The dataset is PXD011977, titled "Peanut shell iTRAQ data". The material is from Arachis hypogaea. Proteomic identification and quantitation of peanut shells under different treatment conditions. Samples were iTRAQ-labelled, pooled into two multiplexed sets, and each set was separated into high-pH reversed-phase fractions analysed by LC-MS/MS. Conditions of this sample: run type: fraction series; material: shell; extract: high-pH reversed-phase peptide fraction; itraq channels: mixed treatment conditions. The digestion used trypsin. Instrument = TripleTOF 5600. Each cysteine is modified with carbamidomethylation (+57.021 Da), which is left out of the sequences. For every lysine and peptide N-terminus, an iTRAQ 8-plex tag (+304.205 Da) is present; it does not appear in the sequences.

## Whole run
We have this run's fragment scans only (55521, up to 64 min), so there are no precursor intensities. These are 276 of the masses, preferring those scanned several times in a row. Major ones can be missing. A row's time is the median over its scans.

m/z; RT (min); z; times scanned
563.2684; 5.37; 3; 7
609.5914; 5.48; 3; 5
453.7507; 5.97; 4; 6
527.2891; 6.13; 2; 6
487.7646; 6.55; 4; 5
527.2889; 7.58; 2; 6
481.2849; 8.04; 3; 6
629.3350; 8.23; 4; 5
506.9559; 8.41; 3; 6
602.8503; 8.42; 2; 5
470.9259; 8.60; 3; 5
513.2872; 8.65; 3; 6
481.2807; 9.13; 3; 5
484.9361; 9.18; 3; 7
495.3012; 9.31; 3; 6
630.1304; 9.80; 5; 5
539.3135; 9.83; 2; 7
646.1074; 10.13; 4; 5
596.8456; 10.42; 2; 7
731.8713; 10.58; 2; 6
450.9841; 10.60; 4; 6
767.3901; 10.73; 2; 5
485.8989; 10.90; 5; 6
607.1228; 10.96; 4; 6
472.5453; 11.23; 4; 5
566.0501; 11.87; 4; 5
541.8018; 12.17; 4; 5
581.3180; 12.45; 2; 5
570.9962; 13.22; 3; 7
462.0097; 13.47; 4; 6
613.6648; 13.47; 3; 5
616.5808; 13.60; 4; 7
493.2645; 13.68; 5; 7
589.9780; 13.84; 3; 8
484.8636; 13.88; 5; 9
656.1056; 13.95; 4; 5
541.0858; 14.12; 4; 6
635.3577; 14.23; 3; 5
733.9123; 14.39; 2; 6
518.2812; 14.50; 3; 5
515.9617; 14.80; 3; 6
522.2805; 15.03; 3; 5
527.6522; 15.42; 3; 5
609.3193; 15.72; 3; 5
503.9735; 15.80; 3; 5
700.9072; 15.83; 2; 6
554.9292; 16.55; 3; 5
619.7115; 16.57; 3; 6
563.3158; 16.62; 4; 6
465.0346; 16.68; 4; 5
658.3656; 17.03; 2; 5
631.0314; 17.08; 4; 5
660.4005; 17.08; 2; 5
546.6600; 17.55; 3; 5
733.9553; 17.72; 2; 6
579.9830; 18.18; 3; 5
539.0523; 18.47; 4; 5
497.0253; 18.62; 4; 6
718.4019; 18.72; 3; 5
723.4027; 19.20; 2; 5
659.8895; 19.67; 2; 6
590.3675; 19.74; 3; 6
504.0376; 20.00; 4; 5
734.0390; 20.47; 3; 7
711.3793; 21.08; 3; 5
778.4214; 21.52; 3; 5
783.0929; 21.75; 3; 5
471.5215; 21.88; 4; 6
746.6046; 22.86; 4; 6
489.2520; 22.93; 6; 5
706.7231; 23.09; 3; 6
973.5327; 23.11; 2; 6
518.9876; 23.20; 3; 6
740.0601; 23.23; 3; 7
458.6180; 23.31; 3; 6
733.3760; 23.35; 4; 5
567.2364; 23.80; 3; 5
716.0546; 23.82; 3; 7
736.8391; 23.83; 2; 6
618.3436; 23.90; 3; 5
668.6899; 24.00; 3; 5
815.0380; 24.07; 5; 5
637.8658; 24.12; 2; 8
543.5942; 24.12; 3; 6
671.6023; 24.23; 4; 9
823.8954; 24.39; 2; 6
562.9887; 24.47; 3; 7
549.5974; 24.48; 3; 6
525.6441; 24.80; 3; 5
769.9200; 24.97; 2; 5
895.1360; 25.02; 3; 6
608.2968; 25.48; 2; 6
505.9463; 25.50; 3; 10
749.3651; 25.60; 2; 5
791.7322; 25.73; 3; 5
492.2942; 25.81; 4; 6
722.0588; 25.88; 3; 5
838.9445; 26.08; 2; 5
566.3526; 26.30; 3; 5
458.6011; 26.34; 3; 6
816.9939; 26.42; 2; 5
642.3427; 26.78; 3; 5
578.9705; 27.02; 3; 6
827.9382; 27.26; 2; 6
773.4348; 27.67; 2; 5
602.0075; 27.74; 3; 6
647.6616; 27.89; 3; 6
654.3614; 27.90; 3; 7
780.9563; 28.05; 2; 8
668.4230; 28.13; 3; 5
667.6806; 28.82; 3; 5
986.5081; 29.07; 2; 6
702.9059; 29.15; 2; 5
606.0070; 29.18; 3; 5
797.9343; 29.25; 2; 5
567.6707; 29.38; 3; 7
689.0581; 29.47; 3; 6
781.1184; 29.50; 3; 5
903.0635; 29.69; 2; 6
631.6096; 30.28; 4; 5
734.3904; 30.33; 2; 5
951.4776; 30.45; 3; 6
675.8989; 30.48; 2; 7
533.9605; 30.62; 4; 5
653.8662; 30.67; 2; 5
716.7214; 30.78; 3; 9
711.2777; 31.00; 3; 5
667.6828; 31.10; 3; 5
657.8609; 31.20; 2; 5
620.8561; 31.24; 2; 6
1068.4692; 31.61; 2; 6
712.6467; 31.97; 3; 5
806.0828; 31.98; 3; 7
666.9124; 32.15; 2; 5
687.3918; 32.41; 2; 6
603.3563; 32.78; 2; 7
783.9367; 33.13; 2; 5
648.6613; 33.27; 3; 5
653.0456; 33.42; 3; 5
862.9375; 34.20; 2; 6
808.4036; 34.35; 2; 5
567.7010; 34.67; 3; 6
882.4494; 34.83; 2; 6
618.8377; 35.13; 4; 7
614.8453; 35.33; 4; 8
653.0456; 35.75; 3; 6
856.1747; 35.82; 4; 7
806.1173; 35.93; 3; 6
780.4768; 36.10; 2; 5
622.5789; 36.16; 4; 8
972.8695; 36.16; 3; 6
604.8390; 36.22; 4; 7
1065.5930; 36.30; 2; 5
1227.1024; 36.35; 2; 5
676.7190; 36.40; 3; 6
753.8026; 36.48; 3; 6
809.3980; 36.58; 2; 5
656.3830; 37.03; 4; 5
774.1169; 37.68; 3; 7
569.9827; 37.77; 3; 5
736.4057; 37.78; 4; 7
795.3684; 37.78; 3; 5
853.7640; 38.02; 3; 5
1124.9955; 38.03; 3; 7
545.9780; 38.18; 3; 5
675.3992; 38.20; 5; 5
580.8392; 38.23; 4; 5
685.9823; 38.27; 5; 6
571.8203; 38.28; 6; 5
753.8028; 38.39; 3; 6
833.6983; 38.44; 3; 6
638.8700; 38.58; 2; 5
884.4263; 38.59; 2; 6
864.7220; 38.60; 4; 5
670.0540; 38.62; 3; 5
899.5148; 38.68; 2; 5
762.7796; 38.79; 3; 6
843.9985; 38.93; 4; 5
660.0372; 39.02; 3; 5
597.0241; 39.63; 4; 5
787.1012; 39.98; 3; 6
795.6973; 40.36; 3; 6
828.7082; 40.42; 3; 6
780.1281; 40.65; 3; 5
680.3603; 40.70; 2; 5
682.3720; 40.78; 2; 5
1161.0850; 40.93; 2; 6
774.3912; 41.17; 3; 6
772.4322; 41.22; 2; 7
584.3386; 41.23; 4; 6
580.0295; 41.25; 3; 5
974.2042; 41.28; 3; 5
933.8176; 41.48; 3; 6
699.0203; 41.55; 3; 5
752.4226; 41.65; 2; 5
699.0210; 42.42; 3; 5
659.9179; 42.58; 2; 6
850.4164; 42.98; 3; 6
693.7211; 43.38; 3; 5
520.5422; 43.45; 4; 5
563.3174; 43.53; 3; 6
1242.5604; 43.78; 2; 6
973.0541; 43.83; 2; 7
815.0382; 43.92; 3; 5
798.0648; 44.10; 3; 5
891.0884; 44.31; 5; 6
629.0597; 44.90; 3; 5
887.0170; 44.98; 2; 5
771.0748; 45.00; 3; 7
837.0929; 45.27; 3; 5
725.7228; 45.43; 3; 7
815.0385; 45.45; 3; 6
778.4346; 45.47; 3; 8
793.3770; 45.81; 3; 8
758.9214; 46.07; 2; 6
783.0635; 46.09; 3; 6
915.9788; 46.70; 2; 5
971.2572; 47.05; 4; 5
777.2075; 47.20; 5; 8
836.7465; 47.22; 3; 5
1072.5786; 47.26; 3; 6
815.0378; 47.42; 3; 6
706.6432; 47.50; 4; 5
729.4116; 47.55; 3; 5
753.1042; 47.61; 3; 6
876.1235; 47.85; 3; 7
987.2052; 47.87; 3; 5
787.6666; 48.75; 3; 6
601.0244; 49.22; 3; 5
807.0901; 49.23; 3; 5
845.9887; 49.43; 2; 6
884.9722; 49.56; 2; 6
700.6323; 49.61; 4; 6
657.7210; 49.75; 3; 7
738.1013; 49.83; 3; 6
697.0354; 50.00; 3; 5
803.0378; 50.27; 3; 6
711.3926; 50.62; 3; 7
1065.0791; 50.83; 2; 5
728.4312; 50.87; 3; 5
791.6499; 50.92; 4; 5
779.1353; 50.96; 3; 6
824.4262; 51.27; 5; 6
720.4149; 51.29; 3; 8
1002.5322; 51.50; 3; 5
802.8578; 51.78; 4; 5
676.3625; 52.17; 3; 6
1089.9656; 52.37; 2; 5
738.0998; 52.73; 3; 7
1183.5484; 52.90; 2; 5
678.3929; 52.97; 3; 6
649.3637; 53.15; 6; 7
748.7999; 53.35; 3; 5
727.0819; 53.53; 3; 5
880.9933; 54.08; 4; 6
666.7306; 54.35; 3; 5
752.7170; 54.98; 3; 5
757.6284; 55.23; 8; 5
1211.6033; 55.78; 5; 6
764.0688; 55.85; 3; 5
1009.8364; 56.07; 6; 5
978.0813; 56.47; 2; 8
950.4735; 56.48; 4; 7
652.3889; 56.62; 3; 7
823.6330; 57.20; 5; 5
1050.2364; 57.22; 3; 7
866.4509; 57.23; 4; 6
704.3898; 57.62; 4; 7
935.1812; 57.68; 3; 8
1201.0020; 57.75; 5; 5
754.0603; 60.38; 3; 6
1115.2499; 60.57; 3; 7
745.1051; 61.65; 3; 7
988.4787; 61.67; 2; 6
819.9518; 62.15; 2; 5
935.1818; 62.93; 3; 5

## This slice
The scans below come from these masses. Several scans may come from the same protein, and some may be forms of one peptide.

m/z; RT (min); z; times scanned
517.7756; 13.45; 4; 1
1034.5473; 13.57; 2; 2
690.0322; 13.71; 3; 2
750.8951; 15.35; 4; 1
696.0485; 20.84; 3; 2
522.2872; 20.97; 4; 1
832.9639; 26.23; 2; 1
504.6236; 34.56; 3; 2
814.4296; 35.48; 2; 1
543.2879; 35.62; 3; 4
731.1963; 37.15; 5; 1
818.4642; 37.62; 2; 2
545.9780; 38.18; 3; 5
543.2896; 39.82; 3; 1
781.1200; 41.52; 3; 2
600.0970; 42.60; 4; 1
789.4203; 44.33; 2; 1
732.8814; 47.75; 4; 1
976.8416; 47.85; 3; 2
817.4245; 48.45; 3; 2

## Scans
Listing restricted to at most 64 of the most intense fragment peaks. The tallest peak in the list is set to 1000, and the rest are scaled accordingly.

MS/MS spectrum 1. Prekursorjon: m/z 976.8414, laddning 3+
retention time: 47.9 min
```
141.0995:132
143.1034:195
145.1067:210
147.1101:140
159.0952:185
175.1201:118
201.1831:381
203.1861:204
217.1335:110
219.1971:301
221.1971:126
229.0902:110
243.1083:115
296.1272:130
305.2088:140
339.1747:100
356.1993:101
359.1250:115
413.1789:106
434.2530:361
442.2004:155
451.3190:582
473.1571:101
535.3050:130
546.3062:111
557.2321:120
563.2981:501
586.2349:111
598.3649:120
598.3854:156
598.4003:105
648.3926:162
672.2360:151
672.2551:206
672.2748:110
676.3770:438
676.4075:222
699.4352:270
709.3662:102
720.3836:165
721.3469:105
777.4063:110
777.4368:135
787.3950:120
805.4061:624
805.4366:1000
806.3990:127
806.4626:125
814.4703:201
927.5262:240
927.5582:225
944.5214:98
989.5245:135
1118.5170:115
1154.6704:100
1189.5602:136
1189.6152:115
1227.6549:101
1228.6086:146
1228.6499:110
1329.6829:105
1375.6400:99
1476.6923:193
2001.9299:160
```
Annotated peaks:
mz,ion
451.3190,y1 +K
598.3854,y2 +F
699.4352,y3 +T
814.4703,y4 +D
927.5582,y5 +L
1154.6704,y7 +NL
434.2530,b1 +E
563.2981,b2 +E
676.3770,b3 +I
805.4366,b4 +E
989.5245,b6 +PS
1476.6923,b10
2001.9299,b15
1228.6086,b8-H2O
535.3050,a2
648.3926,a3
Interpretation: EEIEPSEQDDVAQNLLDTFK
Confidence: 0.99

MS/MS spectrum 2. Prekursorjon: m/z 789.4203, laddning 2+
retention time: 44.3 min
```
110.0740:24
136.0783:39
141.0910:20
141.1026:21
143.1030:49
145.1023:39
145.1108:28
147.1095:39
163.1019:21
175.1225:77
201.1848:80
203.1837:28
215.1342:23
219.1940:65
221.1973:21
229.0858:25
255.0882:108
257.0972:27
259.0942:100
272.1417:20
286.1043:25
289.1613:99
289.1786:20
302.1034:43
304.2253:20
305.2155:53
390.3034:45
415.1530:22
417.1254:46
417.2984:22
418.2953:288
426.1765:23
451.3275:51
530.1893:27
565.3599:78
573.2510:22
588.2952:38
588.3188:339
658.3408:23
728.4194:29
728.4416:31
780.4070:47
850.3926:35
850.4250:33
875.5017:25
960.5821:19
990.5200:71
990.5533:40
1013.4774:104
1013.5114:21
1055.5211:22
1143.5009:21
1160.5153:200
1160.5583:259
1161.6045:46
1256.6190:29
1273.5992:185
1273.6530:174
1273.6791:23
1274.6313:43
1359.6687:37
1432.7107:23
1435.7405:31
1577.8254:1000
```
Annotated peaks:
mz,ion
289.1613,y2 +NR
588.3188,y5 +IGE
850.3926,y7 +FD
1013.4774,y8 +Y
1160.5583,y9 +F
418.2953,b1 +I
565.3599,b2 +F
728.4194,b3 +Y
875.5017,b4 +F
990.5200,b5 +D
1143.5009,y9-NH3
390.3034,a1
780.4070,p-H2O++
1577.8254,p
136.0783,imm Y
Interpretation: IFYFDIGENR
Confidence: 0.99

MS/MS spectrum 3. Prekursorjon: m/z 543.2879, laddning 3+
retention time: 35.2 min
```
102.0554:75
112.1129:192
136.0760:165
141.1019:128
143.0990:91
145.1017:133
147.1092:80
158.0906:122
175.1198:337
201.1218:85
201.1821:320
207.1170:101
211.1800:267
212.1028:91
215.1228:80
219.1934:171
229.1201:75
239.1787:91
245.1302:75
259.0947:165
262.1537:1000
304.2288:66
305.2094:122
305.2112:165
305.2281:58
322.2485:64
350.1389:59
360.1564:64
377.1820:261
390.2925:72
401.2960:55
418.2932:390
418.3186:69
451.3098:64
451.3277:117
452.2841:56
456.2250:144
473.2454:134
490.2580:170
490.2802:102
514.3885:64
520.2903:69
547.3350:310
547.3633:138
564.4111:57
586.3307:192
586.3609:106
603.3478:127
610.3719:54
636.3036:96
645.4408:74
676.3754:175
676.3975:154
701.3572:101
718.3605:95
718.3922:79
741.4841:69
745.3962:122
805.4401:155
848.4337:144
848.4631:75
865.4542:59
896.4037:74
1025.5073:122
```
Annotated peaks:
mz,ion
175.1198,y1 +R
262.1537,y2 +S
377.1820,y3 +N(deam)
490.2580,y4 +I
603.3478,y5 +L
718.3605,y6 +D
865.4542,y7 +F
418.2932,b1 +L
547.3350,b2 +E
676.3754,b3 +E
1025.5073,b6 +SFD
158.0906,y1-NH3
360.1564,y3-NH3
586.3307,y5-NH3
701.3572,y6-NH3
745.3962,b4-H2O
201.1218,int. DL-CO
229.1201,int. DL
102.0554,imm E
305.2112,whole tag
Interpretation: LEESFDLIN(deam)SR
Confidence: 0.99

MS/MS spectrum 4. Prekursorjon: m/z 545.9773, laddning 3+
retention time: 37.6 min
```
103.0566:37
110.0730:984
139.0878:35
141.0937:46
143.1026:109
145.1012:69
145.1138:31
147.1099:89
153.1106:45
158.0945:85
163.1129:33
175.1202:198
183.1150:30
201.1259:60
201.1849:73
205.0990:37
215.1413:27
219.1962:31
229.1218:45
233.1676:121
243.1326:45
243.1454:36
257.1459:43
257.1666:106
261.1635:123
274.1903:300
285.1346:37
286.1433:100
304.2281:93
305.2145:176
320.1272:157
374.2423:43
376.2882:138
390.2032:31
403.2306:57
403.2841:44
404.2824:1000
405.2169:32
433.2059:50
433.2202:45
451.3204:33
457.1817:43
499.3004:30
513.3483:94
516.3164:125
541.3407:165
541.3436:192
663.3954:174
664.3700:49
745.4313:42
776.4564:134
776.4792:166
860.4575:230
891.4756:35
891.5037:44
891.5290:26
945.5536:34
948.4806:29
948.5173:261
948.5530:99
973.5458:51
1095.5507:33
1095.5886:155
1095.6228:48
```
Annotated peaks:
mz,ion
175.1202,y1 +R
274.1903,y2 +V
403.2306,y3 +E
516.3164,y4 +L
663.3954,y5 +F
776.4564,y6 +L
891.5037,y7 +D
948.5173,y8 +G
1095.5886,y9 +F
404.2824,b1 +V
541.3407,b2 +H
745.4313,b4 +FG
860.4575,b5 +D
973.5458,b6 +L
158.0945,y1-NH3
376.2882,a1
513.3483,a2
945.5536,a6
205.0990,int. FG
215.1413,int. LE-CO
243.1326,int. LE
285.1346,int. HF
286.1433,int. GDL
320.1272,int. FGD
374.2423,int. LFL
390.2032,int. FLE
457.1817,int. HFGD
110.0730,imm H
305.2145,whole tag
Interpretation: VHFGDLFLEVR
Confidence: 0.99

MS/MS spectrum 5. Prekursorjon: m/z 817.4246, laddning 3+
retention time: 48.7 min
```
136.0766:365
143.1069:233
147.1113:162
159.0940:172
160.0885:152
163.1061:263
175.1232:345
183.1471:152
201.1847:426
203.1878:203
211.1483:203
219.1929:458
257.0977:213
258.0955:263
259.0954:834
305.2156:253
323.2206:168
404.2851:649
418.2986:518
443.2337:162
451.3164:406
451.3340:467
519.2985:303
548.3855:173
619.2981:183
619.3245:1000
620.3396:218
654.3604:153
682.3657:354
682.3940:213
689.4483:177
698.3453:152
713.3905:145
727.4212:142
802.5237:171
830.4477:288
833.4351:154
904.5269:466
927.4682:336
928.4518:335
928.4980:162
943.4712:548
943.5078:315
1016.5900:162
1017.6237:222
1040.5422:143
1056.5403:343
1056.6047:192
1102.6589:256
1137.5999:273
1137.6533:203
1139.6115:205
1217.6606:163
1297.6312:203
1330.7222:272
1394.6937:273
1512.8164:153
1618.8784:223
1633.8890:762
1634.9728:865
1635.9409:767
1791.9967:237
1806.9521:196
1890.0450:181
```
Annotated peaks:
mz,ion
927.4682,y7
1040.5422,y8 +I
1137.5999,y9 +P
1297.6312,y10 +C
1394.6937,y11 +P
404.2851,b1 +V
519.2985,b2 +D
682.3657,b3 +Y
943.4712,b5 +FN
136.0766,imm Y
Interpretation: VDYFNLPCPIPFEELHR
Confidence: 0.99

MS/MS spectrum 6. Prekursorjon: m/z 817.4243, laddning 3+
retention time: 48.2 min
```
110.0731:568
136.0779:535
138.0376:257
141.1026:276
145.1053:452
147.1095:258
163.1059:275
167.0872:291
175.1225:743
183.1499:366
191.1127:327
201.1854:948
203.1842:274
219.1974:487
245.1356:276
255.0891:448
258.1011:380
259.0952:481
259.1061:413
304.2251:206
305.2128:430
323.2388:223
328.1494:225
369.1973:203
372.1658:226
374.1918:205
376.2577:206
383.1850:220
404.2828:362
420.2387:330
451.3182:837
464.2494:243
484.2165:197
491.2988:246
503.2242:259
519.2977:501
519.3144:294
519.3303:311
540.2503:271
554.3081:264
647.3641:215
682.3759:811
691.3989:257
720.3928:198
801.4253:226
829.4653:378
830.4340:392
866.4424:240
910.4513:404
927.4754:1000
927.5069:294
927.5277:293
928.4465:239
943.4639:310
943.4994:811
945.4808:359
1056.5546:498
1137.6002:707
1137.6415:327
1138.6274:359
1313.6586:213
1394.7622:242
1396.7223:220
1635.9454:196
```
Same precursor as scan 5 and at about the same time. Shared peaks include that scan's b1, b3, y7 and y9.
Annotated peaks:
mz,ion
175.1225,y1 +R
554.3081,y4 +ELH
927.4754,y7 +PFE
1137.6002,y9 +PI
404.2828,b1 +V
519.3144,b2 +D
682.3759,b3 +Y
943.4994,b5 +FN
1313.6586,b8 +LPC
910.4513,y7-NH3
110.0731,imm H
136.0779,imm Y
305.2128,whole tag
Interpretation: VDYFNLPCPIPFEELHR
Confidence: 0.99

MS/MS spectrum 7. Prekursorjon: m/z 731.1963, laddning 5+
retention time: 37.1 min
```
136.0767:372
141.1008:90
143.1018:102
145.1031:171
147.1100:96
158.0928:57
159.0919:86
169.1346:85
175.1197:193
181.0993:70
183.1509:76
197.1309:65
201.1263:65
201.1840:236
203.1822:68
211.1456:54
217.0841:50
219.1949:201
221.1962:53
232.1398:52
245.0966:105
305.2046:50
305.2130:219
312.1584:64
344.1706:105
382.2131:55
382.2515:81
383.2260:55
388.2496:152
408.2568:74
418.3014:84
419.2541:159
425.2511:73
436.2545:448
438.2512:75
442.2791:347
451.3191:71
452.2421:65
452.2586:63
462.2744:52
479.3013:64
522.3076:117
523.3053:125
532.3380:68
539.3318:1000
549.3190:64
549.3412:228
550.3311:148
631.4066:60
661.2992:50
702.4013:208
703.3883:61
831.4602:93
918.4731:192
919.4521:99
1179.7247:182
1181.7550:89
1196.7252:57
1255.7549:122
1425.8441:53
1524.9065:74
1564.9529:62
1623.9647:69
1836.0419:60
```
Annotated peaks:
mz,ion
175.1197,y1 +R
181.0993,y2++ +W
661.2992,y5 +NDA
419.2541,b1 +N
532.3380,b2 +I
1255.7549,b5 +YQK
1564.9529,b8 +PVL
1179.7247,b16++
158.0928,y1-NH3
344.1706,y2-NH3
136.0767,imm Y
159.0919,imm W
305.2130,whole tag
Interpretation: NIYQKPVLPVGQLPTTGFAGGEDNDAWR
Confidence: 0.90

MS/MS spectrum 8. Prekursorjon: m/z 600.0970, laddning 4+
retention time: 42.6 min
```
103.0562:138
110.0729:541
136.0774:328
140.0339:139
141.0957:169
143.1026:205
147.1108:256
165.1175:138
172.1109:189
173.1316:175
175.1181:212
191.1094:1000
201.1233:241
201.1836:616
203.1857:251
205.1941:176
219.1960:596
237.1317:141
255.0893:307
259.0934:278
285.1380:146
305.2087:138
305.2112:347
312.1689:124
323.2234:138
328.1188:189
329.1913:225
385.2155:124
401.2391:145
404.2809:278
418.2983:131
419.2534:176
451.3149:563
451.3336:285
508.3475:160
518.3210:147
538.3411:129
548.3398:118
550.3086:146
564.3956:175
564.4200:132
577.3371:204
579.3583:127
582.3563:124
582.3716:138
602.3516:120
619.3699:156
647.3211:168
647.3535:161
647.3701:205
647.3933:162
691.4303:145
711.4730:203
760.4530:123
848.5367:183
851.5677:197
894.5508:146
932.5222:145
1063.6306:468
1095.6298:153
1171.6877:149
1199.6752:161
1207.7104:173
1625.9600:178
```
Annotated peaks:
mz,ion
451.3149,y1 +K
582.3563,y2 +M
404.2809,b1 +V
518.3210,b2 +N
647.3701,b3 +E
760.4530,b4 +L
1063.6306,y7-NH3
619.3699,a3
305.2112,whole tag
Interpretation: VNELTGGASLASNIALMK
Confidence: 0.90

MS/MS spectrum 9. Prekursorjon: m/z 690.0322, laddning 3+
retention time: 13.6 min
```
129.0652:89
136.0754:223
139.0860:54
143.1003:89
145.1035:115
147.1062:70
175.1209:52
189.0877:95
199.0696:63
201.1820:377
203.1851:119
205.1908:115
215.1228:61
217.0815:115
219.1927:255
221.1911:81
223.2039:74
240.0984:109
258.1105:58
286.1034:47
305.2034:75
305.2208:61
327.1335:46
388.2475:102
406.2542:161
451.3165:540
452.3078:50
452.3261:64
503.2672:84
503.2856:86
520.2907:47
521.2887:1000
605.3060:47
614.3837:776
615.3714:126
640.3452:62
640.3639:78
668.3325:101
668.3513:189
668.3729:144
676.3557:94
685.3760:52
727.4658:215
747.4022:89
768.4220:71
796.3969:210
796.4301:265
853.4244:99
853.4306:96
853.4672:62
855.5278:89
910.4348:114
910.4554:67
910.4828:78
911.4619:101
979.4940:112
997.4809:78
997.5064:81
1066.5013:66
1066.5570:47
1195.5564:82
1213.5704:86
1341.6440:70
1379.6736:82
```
Annotated peaks:
mz,ion
451.3165,y1 +K
614.3837,y2 +Y
727.4658,y3 +L
855.5278,y4 +Q
406.2542,b1 +T
521.2887,b2 +D
668.3513,b3 +F
796.4301,b4 +Q
853.4306,b5 +G
910.4554,b6 +G
997.4809,b7 +S
1213.5704,b9 +SE
1341.6440,b10 +Q
503.2856,b2-H2O
979.4940,b7-H2O
1066.5013,b8-H2O
1195.5564,b9-H2O
640.3639,a3
768.4220,a4
189.0877,int. SE-CO
199.0696,int. SE-H2O
217.0815,int. SE
240.0984,int. EQ-H2O
258.1105,int. EQ
136.0754,imm Y
Interpretation: TDFQGGSSEQLYK
Confidence: 0.99

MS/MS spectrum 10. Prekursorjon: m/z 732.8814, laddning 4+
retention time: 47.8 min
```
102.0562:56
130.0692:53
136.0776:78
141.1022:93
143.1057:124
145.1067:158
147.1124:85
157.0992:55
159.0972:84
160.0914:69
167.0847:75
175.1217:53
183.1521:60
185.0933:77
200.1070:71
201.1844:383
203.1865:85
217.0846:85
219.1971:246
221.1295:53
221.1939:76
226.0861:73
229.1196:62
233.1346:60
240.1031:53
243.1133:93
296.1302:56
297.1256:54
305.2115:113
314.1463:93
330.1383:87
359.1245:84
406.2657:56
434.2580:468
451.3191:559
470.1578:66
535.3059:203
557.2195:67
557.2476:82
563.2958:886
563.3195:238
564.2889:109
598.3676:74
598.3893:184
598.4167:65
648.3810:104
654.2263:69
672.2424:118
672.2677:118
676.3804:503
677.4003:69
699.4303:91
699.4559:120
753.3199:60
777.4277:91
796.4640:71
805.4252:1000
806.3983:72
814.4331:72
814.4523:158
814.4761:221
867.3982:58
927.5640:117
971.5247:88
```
The same neutral mass as scan 1, in a different charge state and at about the same time. Recurring here: scan 1's b1, b2, b3, b4, y1, y2, y3 and y4.
Annotated peaks:
mz,ion
451.3191,y1 +K
598.3893,y2 +F
699.4303,y3 +T
814.4523,y4 +D
677.4003,y9++
434.2580,b1 +E
563.2958,b2 +E
676.3804,b3 +I
805.4252,b4 +E
796.4640,y4-H2O
406.2657,a1
535.3059,a2
648.3810,a3
777.4277,a4
157.0992,int. PS-CO
185.0933,int. PS
229.1196,int. LD
314.1463,int. AQN
557.2195,int. PSEQD
102.0562,imm E
305.2115,whole tag
Interpretation: EEIEPSEQDDVAQNLLDTFK
Confidence: 0.90

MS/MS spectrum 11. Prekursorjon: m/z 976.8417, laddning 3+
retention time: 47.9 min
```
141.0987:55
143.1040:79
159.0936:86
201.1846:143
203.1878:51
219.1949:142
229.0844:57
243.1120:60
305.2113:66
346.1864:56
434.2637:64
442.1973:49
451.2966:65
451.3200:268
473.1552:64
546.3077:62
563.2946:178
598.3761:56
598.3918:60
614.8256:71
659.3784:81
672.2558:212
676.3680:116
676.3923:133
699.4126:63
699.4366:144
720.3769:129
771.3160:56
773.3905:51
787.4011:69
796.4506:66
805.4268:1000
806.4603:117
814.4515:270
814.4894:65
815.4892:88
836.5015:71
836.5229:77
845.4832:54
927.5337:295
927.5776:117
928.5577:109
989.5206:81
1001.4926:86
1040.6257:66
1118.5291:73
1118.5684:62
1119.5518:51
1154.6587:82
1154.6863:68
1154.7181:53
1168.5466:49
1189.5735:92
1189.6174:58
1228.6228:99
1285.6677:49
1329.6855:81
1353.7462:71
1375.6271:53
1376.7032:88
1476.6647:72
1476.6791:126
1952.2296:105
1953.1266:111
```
The same precursor as scan 1 and at about the same time. The peaks in common include scan 1's b4, b6, b10, y1, y2, y3, y4 and y7.
Annotated peaks:
mz,ion
451.3200,y1 +K
598.3918,y2 +F
699.4366,y3 +T
814.4515,y4 +D
927.5337,y5 +L
1040.6257,y6 +L
1154.6587,y7 +N
1353.7462,y9 +AQ
434.2637,b1 +E
563.2946,b2 +E
676.3923,b3 +I
805.4268,b4 +E
989.5206,b6 +PS
1118.5684,b7 +E
1476.6647,b10 +QDD
796.4506,y4-H2O
787.4011,b4-H2O
1228.6228,b8-H2O
442.1973,int. PSEQ
305.2113,whole tag
Interpretation: EEIEPSEQDDVAQNLLDTFK
Confidence: 0.99

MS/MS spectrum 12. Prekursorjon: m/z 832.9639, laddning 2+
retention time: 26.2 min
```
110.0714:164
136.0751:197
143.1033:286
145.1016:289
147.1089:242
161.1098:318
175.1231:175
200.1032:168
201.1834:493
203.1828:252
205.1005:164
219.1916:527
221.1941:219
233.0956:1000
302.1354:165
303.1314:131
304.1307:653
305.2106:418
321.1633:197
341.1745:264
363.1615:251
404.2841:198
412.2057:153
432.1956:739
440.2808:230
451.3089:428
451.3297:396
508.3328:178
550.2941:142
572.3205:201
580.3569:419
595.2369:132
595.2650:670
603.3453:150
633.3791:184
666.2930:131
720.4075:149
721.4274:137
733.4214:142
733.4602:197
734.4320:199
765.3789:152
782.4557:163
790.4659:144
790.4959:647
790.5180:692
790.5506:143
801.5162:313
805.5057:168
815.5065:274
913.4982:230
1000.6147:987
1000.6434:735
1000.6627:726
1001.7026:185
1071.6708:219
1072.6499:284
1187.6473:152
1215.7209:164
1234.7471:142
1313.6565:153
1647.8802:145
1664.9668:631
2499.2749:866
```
Annotated peaks: none
Interpretation: no reliable match

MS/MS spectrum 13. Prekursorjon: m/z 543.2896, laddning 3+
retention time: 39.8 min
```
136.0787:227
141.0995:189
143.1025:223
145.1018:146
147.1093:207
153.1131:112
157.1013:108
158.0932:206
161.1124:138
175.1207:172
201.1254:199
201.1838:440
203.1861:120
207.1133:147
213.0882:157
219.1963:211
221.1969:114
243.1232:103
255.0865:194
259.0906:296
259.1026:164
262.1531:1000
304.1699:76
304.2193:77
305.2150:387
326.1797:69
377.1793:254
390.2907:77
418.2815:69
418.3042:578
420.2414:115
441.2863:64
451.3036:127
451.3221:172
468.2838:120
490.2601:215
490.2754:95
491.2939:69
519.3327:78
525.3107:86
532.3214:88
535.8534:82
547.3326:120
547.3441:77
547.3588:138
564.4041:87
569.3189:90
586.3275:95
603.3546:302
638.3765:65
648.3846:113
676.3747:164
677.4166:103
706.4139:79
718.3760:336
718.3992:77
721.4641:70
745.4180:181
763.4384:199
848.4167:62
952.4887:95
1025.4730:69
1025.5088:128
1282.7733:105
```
The same precursor as scan 3, but 5 min later. Recurring here: scan 3's b3, b6, y1, y2, y3, y4, y5 and y6.
Annotated peaks:
mz,ion
175.1207,y1 +R
262.1531,y2 +S
377.1793,y3 +N(deam)
490.2601,y4 +I
603.3546,y5 +L
718.3760,y6 +D
952.4887,y8 +SF
418.3042,b1 +L
547.3441,b2 +E
676.3747,b3 +E
1025.5088,b6 +SFD
158.0932,y1-NH3
586.3275,y5-NH3
848.4167,y7-NH3
745.4180,b4-H2O
648.3846,a3
305.2150,whole tag
Interpretation: LEESFDLIN(deam)SR
Confidence: 0.99

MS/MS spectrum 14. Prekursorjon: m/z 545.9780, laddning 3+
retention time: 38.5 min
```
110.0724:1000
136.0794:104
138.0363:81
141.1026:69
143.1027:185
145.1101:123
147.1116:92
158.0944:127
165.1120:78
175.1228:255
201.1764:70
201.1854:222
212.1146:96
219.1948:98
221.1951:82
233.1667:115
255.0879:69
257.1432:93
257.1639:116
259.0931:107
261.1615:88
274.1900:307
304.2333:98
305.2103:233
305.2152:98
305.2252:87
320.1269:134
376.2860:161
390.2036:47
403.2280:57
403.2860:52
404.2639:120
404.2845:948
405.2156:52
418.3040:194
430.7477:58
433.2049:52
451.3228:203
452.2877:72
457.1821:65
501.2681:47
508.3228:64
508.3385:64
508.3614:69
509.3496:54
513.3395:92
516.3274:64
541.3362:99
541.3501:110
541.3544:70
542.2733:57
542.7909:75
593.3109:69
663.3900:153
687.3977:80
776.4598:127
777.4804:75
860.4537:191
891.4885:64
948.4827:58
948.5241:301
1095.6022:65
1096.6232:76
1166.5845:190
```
Same precursor as scan 4. The peaks in common include scan 4's b5, y2, y3, y5, y6, y7, y8 and y9.
Annotated peaks:
mz,ion
274.1900,y2 +VR
403.2280,y3 +E
663.3900,y5 +FL
776.4598,y6 +L
891.4885,y7 +D
948.5241,y8 +G
1095.6022,y9 +F
404.2845,b1 +V
541.3362,b2 +H
860.4537,b5 +FGD
158.0944,y1-NH3
257.1639,y2-NH3
376.2860,a1
513.3395,a2
233.1667,int. LF-CO
261.1615,int. LF
320.1269,int. FGD
390.2036,int. FLE
457.1821,int. HFGD
110.0724,imm H
305.2152,whole tag
Interpretation: VHFGDLFLEVR
Confidence: 0.99

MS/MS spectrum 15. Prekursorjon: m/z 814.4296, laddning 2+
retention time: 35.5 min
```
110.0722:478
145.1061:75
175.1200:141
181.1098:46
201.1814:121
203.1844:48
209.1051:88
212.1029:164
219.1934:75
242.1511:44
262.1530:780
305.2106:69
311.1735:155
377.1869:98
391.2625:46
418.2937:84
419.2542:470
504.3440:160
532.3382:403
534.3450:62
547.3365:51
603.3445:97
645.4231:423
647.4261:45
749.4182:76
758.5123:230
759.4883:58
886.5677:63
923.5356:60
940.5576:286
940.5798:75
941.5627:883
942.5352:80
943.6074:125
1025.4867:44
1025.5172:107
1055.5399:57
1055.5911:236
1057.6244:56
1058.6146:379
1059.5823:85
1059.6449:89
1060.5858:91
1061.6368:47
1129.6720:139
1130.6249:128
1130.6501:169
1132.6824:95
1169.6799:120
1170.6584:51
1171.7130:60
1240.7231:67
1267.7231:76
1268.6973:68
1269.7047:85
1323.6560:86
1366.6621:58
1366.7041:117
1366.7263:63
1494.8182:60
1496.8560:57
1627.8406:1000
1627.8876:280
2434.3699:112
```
Same neutral mass as scan 13, at another charge, but 4 min earlier. The peaks in common include that scan's b1, b2, b6, y1, y2 and y5.
Annotated peaks:
mz,ion
175.1200,y1 +R
262.1530,y2 +S
603.3445,y5 +LIN(deam)
418.2937,b1 +L
547.3365,b2 +E
1025.5172,b6
1366.7041,b9 +LIN(deam)
1627.8406,p
305.2106,whole tag
Interpretation: LEESFDLIN(deam)SR
Confidence: 0.55

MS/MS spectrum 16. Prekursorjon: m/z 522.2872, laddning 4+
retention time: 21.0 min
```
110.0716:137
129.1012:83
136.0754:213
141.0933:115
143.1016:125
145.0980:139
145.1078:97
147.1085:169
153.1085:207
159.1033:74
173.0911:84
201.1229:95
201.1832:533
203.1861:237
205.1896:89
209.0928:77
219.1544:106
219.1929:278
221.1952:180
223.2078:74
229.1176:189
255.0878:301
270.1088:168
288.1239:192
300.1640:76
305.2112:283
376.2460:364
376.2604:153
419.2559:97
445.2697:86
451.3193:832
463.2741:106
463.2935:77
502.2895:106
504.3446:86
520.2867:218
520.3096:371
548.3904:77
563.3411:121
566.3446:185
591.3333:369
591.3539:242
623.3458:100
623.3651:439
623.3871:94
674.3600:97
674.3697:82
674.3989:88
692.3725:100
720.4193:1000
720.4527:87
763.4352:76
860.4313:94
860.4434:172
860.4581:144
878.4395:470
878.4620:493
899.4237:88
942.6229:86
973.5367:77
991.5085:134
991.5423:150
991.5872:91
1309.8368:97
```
Annotated peaks:
mz,ion
451.3193,y1 +K
566.3446,y2 +D
623.3651,y3 +G
720.4193,y4 +P
376.2460,b1 +A
463.2741,b2 +S
520.3096,b3 +G
591.3333,b4 +A
763.4352,b6 +TA
878.4620,b7 +D
991.5423,b8 +L
445.2697,b2-H2O
502.2895,b3-H2O
674.3697,b5-H2O
860.4434,b7-H2O
973.5367,b8-H2O
563.3411,a4
145.0980,int. AT-CO
173.0911,int. AT
201.1229,int. DL-CO
229.1176,int. DL
270.1088,int. PGD
305.2112,whole tag
Interpretation: ASGATADLFVEPGDK
Confidence: 0.99

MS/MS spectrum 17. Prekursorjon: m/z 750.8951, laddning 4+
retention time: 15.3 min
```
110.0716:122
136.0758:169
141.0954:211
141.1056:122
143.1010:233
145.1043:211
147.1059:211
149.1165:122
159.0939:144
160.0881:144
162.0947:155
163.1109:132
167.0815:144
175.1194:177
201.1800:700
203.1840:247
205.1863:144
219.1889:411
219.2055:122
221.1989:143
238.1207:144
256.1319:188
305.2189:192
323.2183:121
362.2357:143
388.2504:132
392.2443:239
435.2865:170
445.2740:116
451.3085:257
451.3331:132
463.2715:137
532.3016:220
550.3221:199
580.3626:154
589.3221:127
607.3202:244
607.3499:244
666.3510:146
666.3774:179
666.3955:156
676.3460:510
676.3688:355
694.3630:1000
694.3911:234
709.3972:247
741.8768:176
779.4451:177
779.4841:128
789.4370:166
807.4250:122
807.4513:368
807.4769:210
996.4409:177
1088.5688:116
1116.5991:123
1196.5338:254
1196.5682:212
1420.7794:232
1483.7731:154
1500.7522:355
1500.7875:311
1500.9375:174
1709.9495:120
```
Annotated peaks:
mz,ion
580.3626,y2 +EK
709.3972,y3 +E
694.3911,y6++ +DMK
392.2443,b1 +S
550.3221,b3 +AS
694.3630,b5 +GS
807.4513,b6 +I
1088.5688,y14-H2O++
445.2740,b2-H2O
532.3016,b3-H2O
589.3221,b4-H2O
676.3460,b5-H2O
789.4370,b6-H2O
435.2865,a2
1500.7875,p++
Interpretation: SASGSIPSAETSSFDMKEEK
Confidence: 0.90

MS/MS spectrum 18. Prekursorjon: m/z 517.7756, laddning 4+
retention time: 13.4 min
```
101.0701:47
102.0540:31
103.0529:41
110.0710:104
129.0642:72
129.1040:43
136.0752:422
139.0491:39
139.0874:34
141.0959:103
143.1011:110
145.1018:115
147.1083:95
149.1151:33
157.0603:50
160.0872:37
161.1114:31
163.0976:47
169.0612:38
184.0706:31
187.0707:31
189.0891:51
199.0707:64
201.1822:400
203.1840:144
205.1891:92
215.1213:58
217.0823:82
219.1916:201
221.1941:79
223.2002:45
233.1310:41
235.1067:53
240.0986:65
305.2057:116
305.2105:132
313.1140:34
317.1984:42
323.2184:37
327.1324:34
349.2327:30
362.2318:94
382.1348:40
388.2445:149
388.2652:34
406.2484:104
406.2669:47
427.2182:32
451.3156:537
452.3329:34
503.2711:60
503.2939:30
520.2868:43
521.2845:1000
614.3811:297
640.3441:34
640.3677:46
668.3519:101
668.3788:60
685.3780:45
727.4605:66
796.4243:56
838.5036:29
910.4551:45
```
Same neutral mass as scan 9, in a different charge state and at about the same time. Shared peaks include that scan's b2, b3, b4, b6, y1, y2 and y3.
Annotated peaks:
mz,ion
451.3156,y1 +K
614.3811,y2 +Y
727.4605,y3 +L
521.2845,b2 +TD
668.3519,b3 +F
796.4243,b4 +Q
910.4551,b6 +GG
838.5036,y4-NH3
503.2711,b2-H2O
640.3677,a3
199.0707,int. SE-H2O
217.0823,int. SE
101.0701,imm Q
102.0540,imm E
136.0752,imm Y
305.2105,whole tag
Interpretation: TDFQGGSSEQLYK
Confidence: 0.99

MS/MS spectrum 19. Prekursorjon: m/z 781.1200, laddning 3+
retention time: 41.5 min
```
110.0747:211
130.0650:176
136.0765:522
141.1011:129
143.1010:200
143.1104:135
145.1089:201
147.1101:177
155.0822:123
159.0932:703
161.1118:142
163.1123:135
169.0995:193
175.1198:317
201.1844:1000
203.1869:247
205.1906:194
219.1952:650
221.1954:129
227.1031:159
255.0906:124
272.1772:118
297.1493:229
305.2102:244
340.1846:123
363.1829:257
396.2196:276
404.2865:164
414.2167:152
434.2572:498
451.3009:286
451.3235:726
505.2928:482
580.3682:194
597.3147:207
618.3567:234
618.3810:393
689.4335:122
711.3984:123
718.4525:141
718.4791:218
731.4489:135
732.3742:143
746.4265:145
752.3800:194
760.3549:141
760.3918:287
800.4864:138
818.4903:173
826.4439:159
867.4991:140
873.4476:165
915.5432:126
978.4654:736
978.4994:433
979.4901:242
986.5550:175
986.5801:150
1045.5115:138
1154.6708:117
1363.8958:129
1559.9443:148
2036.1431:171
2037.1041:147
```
Annotated peaks:
mz,ion
175.1198,y1 +R
363.1829,y3 +GM
752.3800,y6 +LFE
978.4654,y8 +PE
434.2572,b1 +E
505.2928,b2 +A
618.3810,b3 +I
731.4489,b4 +I
818.4903,b5 +S
1363.8958,b7 +LK
800.4864,b5-H2O
Interpretation: EAIISLKPELFEGMR
Confidence: 0.99

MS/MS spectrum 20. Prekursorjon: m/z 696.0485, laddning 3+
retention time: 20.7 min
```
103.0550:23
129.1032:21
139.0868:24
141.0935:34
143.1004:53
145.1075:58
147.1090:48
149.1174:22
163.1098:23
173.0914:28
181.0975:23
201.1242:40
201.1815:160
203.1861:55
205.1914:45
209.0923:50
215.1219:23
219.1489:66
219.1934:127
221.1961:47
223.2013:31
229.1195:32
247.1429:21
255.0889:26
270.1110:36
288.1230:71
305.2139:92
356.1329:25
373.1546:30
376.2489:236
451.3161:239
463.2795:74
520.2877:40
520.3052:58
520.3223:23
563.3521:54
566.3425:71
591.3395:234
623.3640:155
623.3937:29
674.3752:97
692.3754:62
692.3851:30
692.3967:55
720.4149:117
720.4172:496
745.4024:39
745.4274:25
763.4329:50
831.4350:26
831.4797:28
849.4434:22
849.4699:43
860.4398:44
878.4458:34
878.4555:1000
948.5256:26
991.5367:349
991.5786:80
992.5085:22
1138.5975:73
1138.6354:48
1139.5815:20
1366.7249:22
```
Same neutral mass as scan 16, in a different charge state and at about the same time. The peaks in common include that scan's b4, b6, b7, b8, y1, y2, y3 and y4.
Annotated peaks:
mz,ion
451.3161,y1 +K
566.3425,y2 +D
623.3640,y3 +G
720.4172,y4 +P
849.4699,y5 +E
948.5256,y6 +V
376.2489,b1 +A
463.2795,b2 +S
520.3052,b3 +G
591.3395,b4 +A
692.3851,b5 +T
763.4329,b6 +A
878.4555,b7 +D
991.5367,b8 +L
1138.5975,b9 +F
1366.7249,b11 +VE
674.3752,b5-H2O
745.4024,b6-H2O
860.4398,b7-H2O
173.0914,int. AT
201.1242,int. DL-CO
219.1489,int. FV-CO
229.1195,int. DL
247.1429,int. FV
305.2139,whole tag
Interpretation: ASGATADLFVEPGDK
Confidence: 0.99

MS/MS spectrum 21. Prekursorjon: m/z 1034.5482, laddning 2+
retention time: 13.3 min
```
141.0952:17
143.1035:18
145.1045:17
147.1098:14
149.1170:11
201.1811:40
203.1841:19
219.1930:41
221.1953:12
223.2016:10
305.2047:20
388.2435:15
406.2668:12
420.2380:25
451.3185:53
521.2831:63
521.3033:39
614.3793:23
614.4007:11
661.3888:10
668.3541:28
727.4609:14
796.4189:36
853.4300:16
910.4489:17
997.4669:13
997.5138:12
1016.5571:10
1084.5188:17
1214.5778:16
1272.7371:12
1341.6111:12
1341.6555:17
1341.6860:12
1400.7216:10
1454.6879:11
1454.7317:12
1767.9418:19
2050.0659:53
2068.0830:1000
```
The same neutral mass as scan 9, in a different charge state and at about the same time. Recurring here: that scan's b3, b4, b5, b6, b7, y1, y2 and y3.
Annotated peaks:
mz,ion
451.3185,y1 +K
614.3793,y2 +Y
727.4609,y3 +L
1400.7216,y10
521.2831,b2 +TD
668.3541,b3 +F
796.4189,b4 +Q
853.4300,b5 +G
910.4489,b6 +G
997.4669,b7 +S
1084.5188,b8 +S
1341.6111,b10 +EQ
1454.6879,b11 +L
Interpretation: TDFQGGSSEQLYK
Confidence: 0.99

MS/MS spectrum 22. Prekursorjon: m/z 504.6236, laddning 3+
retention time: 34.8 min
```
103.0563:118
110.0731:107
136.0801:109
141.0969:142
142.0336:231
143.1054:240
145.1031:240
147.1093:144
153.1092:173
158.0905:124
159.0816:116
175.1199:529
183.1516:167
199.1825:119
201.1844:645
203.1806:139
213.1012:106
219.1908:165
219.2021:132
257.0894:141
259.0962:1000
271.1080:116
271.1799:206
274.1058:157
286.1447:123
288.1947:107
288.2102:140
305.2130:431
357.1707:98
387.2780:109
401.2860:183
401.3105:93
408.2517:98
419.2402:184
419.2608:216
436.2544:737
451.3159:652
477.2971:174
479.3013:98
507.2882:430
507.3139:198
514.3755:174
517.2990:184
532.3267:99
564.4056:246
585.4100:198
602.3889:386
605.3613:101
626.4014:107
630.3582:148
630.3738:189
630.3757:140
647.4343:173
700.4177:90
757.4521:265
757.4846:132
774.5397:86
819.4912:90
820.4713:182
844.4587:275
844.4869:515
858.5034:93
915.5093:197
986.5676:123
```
Annotated peaks:
mz,ion
175.1199,y1 +R
401.2860,y3 +LI
514.3755,y4 +L
585.4100,y5 +A
757.4521,y7 +GD
858.5034,y8 +T
436.2544,b1 +M
507.2882,b2 +A
158.0905,y1-NH3
271.1799,y2-NH3
408.2517,a1
479.3013,a2
274.1058,int. TGD
305.2130,whole tag
Interpretation: MAFTGDALLIR
Confidence: 0.99

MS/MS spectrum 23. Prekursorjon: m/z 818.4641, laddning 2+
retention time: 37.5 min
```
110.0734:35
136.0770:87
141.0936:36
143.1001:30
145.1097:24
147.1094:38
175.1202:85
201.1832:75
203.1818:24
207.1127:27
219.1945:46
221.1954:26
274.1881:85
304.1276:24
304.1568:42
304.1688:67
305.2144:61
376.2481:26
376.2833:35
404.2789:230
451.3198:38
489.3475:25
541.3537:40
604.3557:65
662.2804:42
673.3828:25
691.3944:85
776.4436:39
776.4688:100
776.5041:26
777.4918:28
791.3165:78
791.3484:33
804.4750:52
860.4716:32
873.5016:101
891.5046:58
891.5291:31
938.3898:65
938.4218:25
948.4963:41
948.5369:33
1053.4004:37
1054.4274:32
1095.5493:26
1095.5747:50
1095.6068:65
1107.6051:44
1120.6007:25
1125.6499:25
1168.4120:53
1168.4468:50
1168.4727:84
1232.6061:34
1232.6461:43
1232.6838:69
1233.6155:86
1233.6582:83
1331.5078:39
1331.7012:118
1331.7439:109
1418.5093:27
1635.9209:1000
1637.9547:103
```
The same neutral mass as scan 14, at another charge. Recurring here: scan 14's b1, b5, y2, y6 and y7.
Annotated peaks:
mz,ion
175.1202,y1 +R
274.1881,y2 +V
776.4688,y6
891.5046,y7 +D
948.4963,y8 +G
1095.5747,y9 +F
1232.6461,y10 +H
404.2789,b1 +V
860.4716,b5
1120.6007,b7 +LF
376.2833,a1
1635.9209,p
110.0734,imm H
305.2144,whole tag
Interpretation: VHFGDLFLEVR
Confidence: 0.99

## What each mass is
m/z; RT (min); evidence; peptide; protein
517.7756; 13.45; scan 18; TDFQGGSSEQLYK; persulfide dioxygenase (A0A445CHM7)
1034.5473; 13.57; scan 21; TDFQGGSSEQLYK; persulfide dioxygenase (A0A445CHM7)
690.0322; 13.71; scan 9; TDFQGGSSEQLYK; persulfide dioxygenase (A0A445CHM7)
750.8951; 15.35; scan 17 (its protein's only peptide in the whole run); SASGSIPSAETSSFDMKEEK; Dual specificity protein phosphatase 4 (A0A445BGJ5) (rests on one peptide)
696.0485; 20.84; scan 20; ASGATADLFVEPGDK; persulfide dioxygenase (A0A445CHM7)
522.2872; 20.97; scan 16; ASGATADLFVEPGDK; persulfide dioxygenase (A0A445CHM7)
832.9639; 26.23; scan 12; unassigned; -
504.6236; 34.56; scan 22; MAFTGDALLIR; persulfide dioxygenase (A0A445CHM7)
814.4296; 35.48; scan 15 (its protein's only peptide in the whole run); LEESFDLIN(deam)SR (uncertain); Aldehyde dehydrogenase (A0A445C9X6), if the peptide is right (rests on one peptide)
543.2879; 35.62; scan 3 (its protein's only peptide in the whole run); LEESFDLIN(deam)SR; Aldehyde dehydrogenase (A0A445C9X6) (rests on one peptide)
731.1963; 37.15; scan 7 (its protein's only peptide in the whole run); NIYQKPVLPVGQLPTTGFAGGEDNDAWR; Glycosyltransferase (A0A444ZVQ8) (rests on one peptide)
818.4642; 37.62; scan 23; VHFGDLFLEVR; persulfide dioxygenase (A0A445CHM7)
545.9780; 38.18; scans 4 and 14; VHFGDLFLEVR; persulfide dioxygenase (A0A445CHM7)
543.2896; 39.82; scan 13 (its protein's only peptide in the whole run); LEESFDLIN(deam)SR; Aldehyde dehydrogenase (A0A445C9X6) (rests on one peptide)
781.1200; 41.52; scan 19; EAIISLKPELFEGMR; Mitochondrial import receptor subunit TOM40-1 (A0A444ZU48)
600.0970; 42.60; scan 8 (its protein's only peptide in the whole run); VNELTGGASLASNIALMK; Pseudouridine-5'-phosphate glycosidase (A0A445B3Y6) (rests on one peptide)
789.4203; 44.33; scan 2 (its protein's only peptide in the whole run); IFYFDIGENR; Transcription factor Pur-alpha 1 (A0A444ZHK3) (rests on one peptide)
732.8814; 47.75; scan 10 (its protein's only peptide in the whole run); EEIEPSEQDDVAQNLLDTFK; alpha,alpha-trehalose-phosphate synthase (UDP-forming) (A0A6B9VFY2) (rests on one peptide)
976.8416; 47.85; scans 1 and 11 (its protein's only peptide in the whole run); EEIEPSEQDDVAQNLLDTFK; alpha,alpha-trehalose-phosphate synthase (UDP-forming) (A0A6B9VFY2) (rests on one peptide)
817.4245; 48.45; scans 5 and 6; VDYFNLPCPIPFEELHR; Mitochondrial import receptor subunit TOM40-1 (A0A444ZU48)

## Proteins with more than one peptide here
- Scans 4, 9, 14, 16, 18, 20, 21, 22 and 23: 4 peptides of persulfide dioxygenase (Ahy_A07g037014, A0A445CHM7). These scans cover residues 141-166, 191-201 and 206-218 of its 312 residues.
- Scans 5, 6 and 19: 2 peptides of Mitochondrial import receptor subunit TOM40-1 (Ahy_B03g062440, A0A444ZU48). These scans cover residues 15-46 of its 302 residues.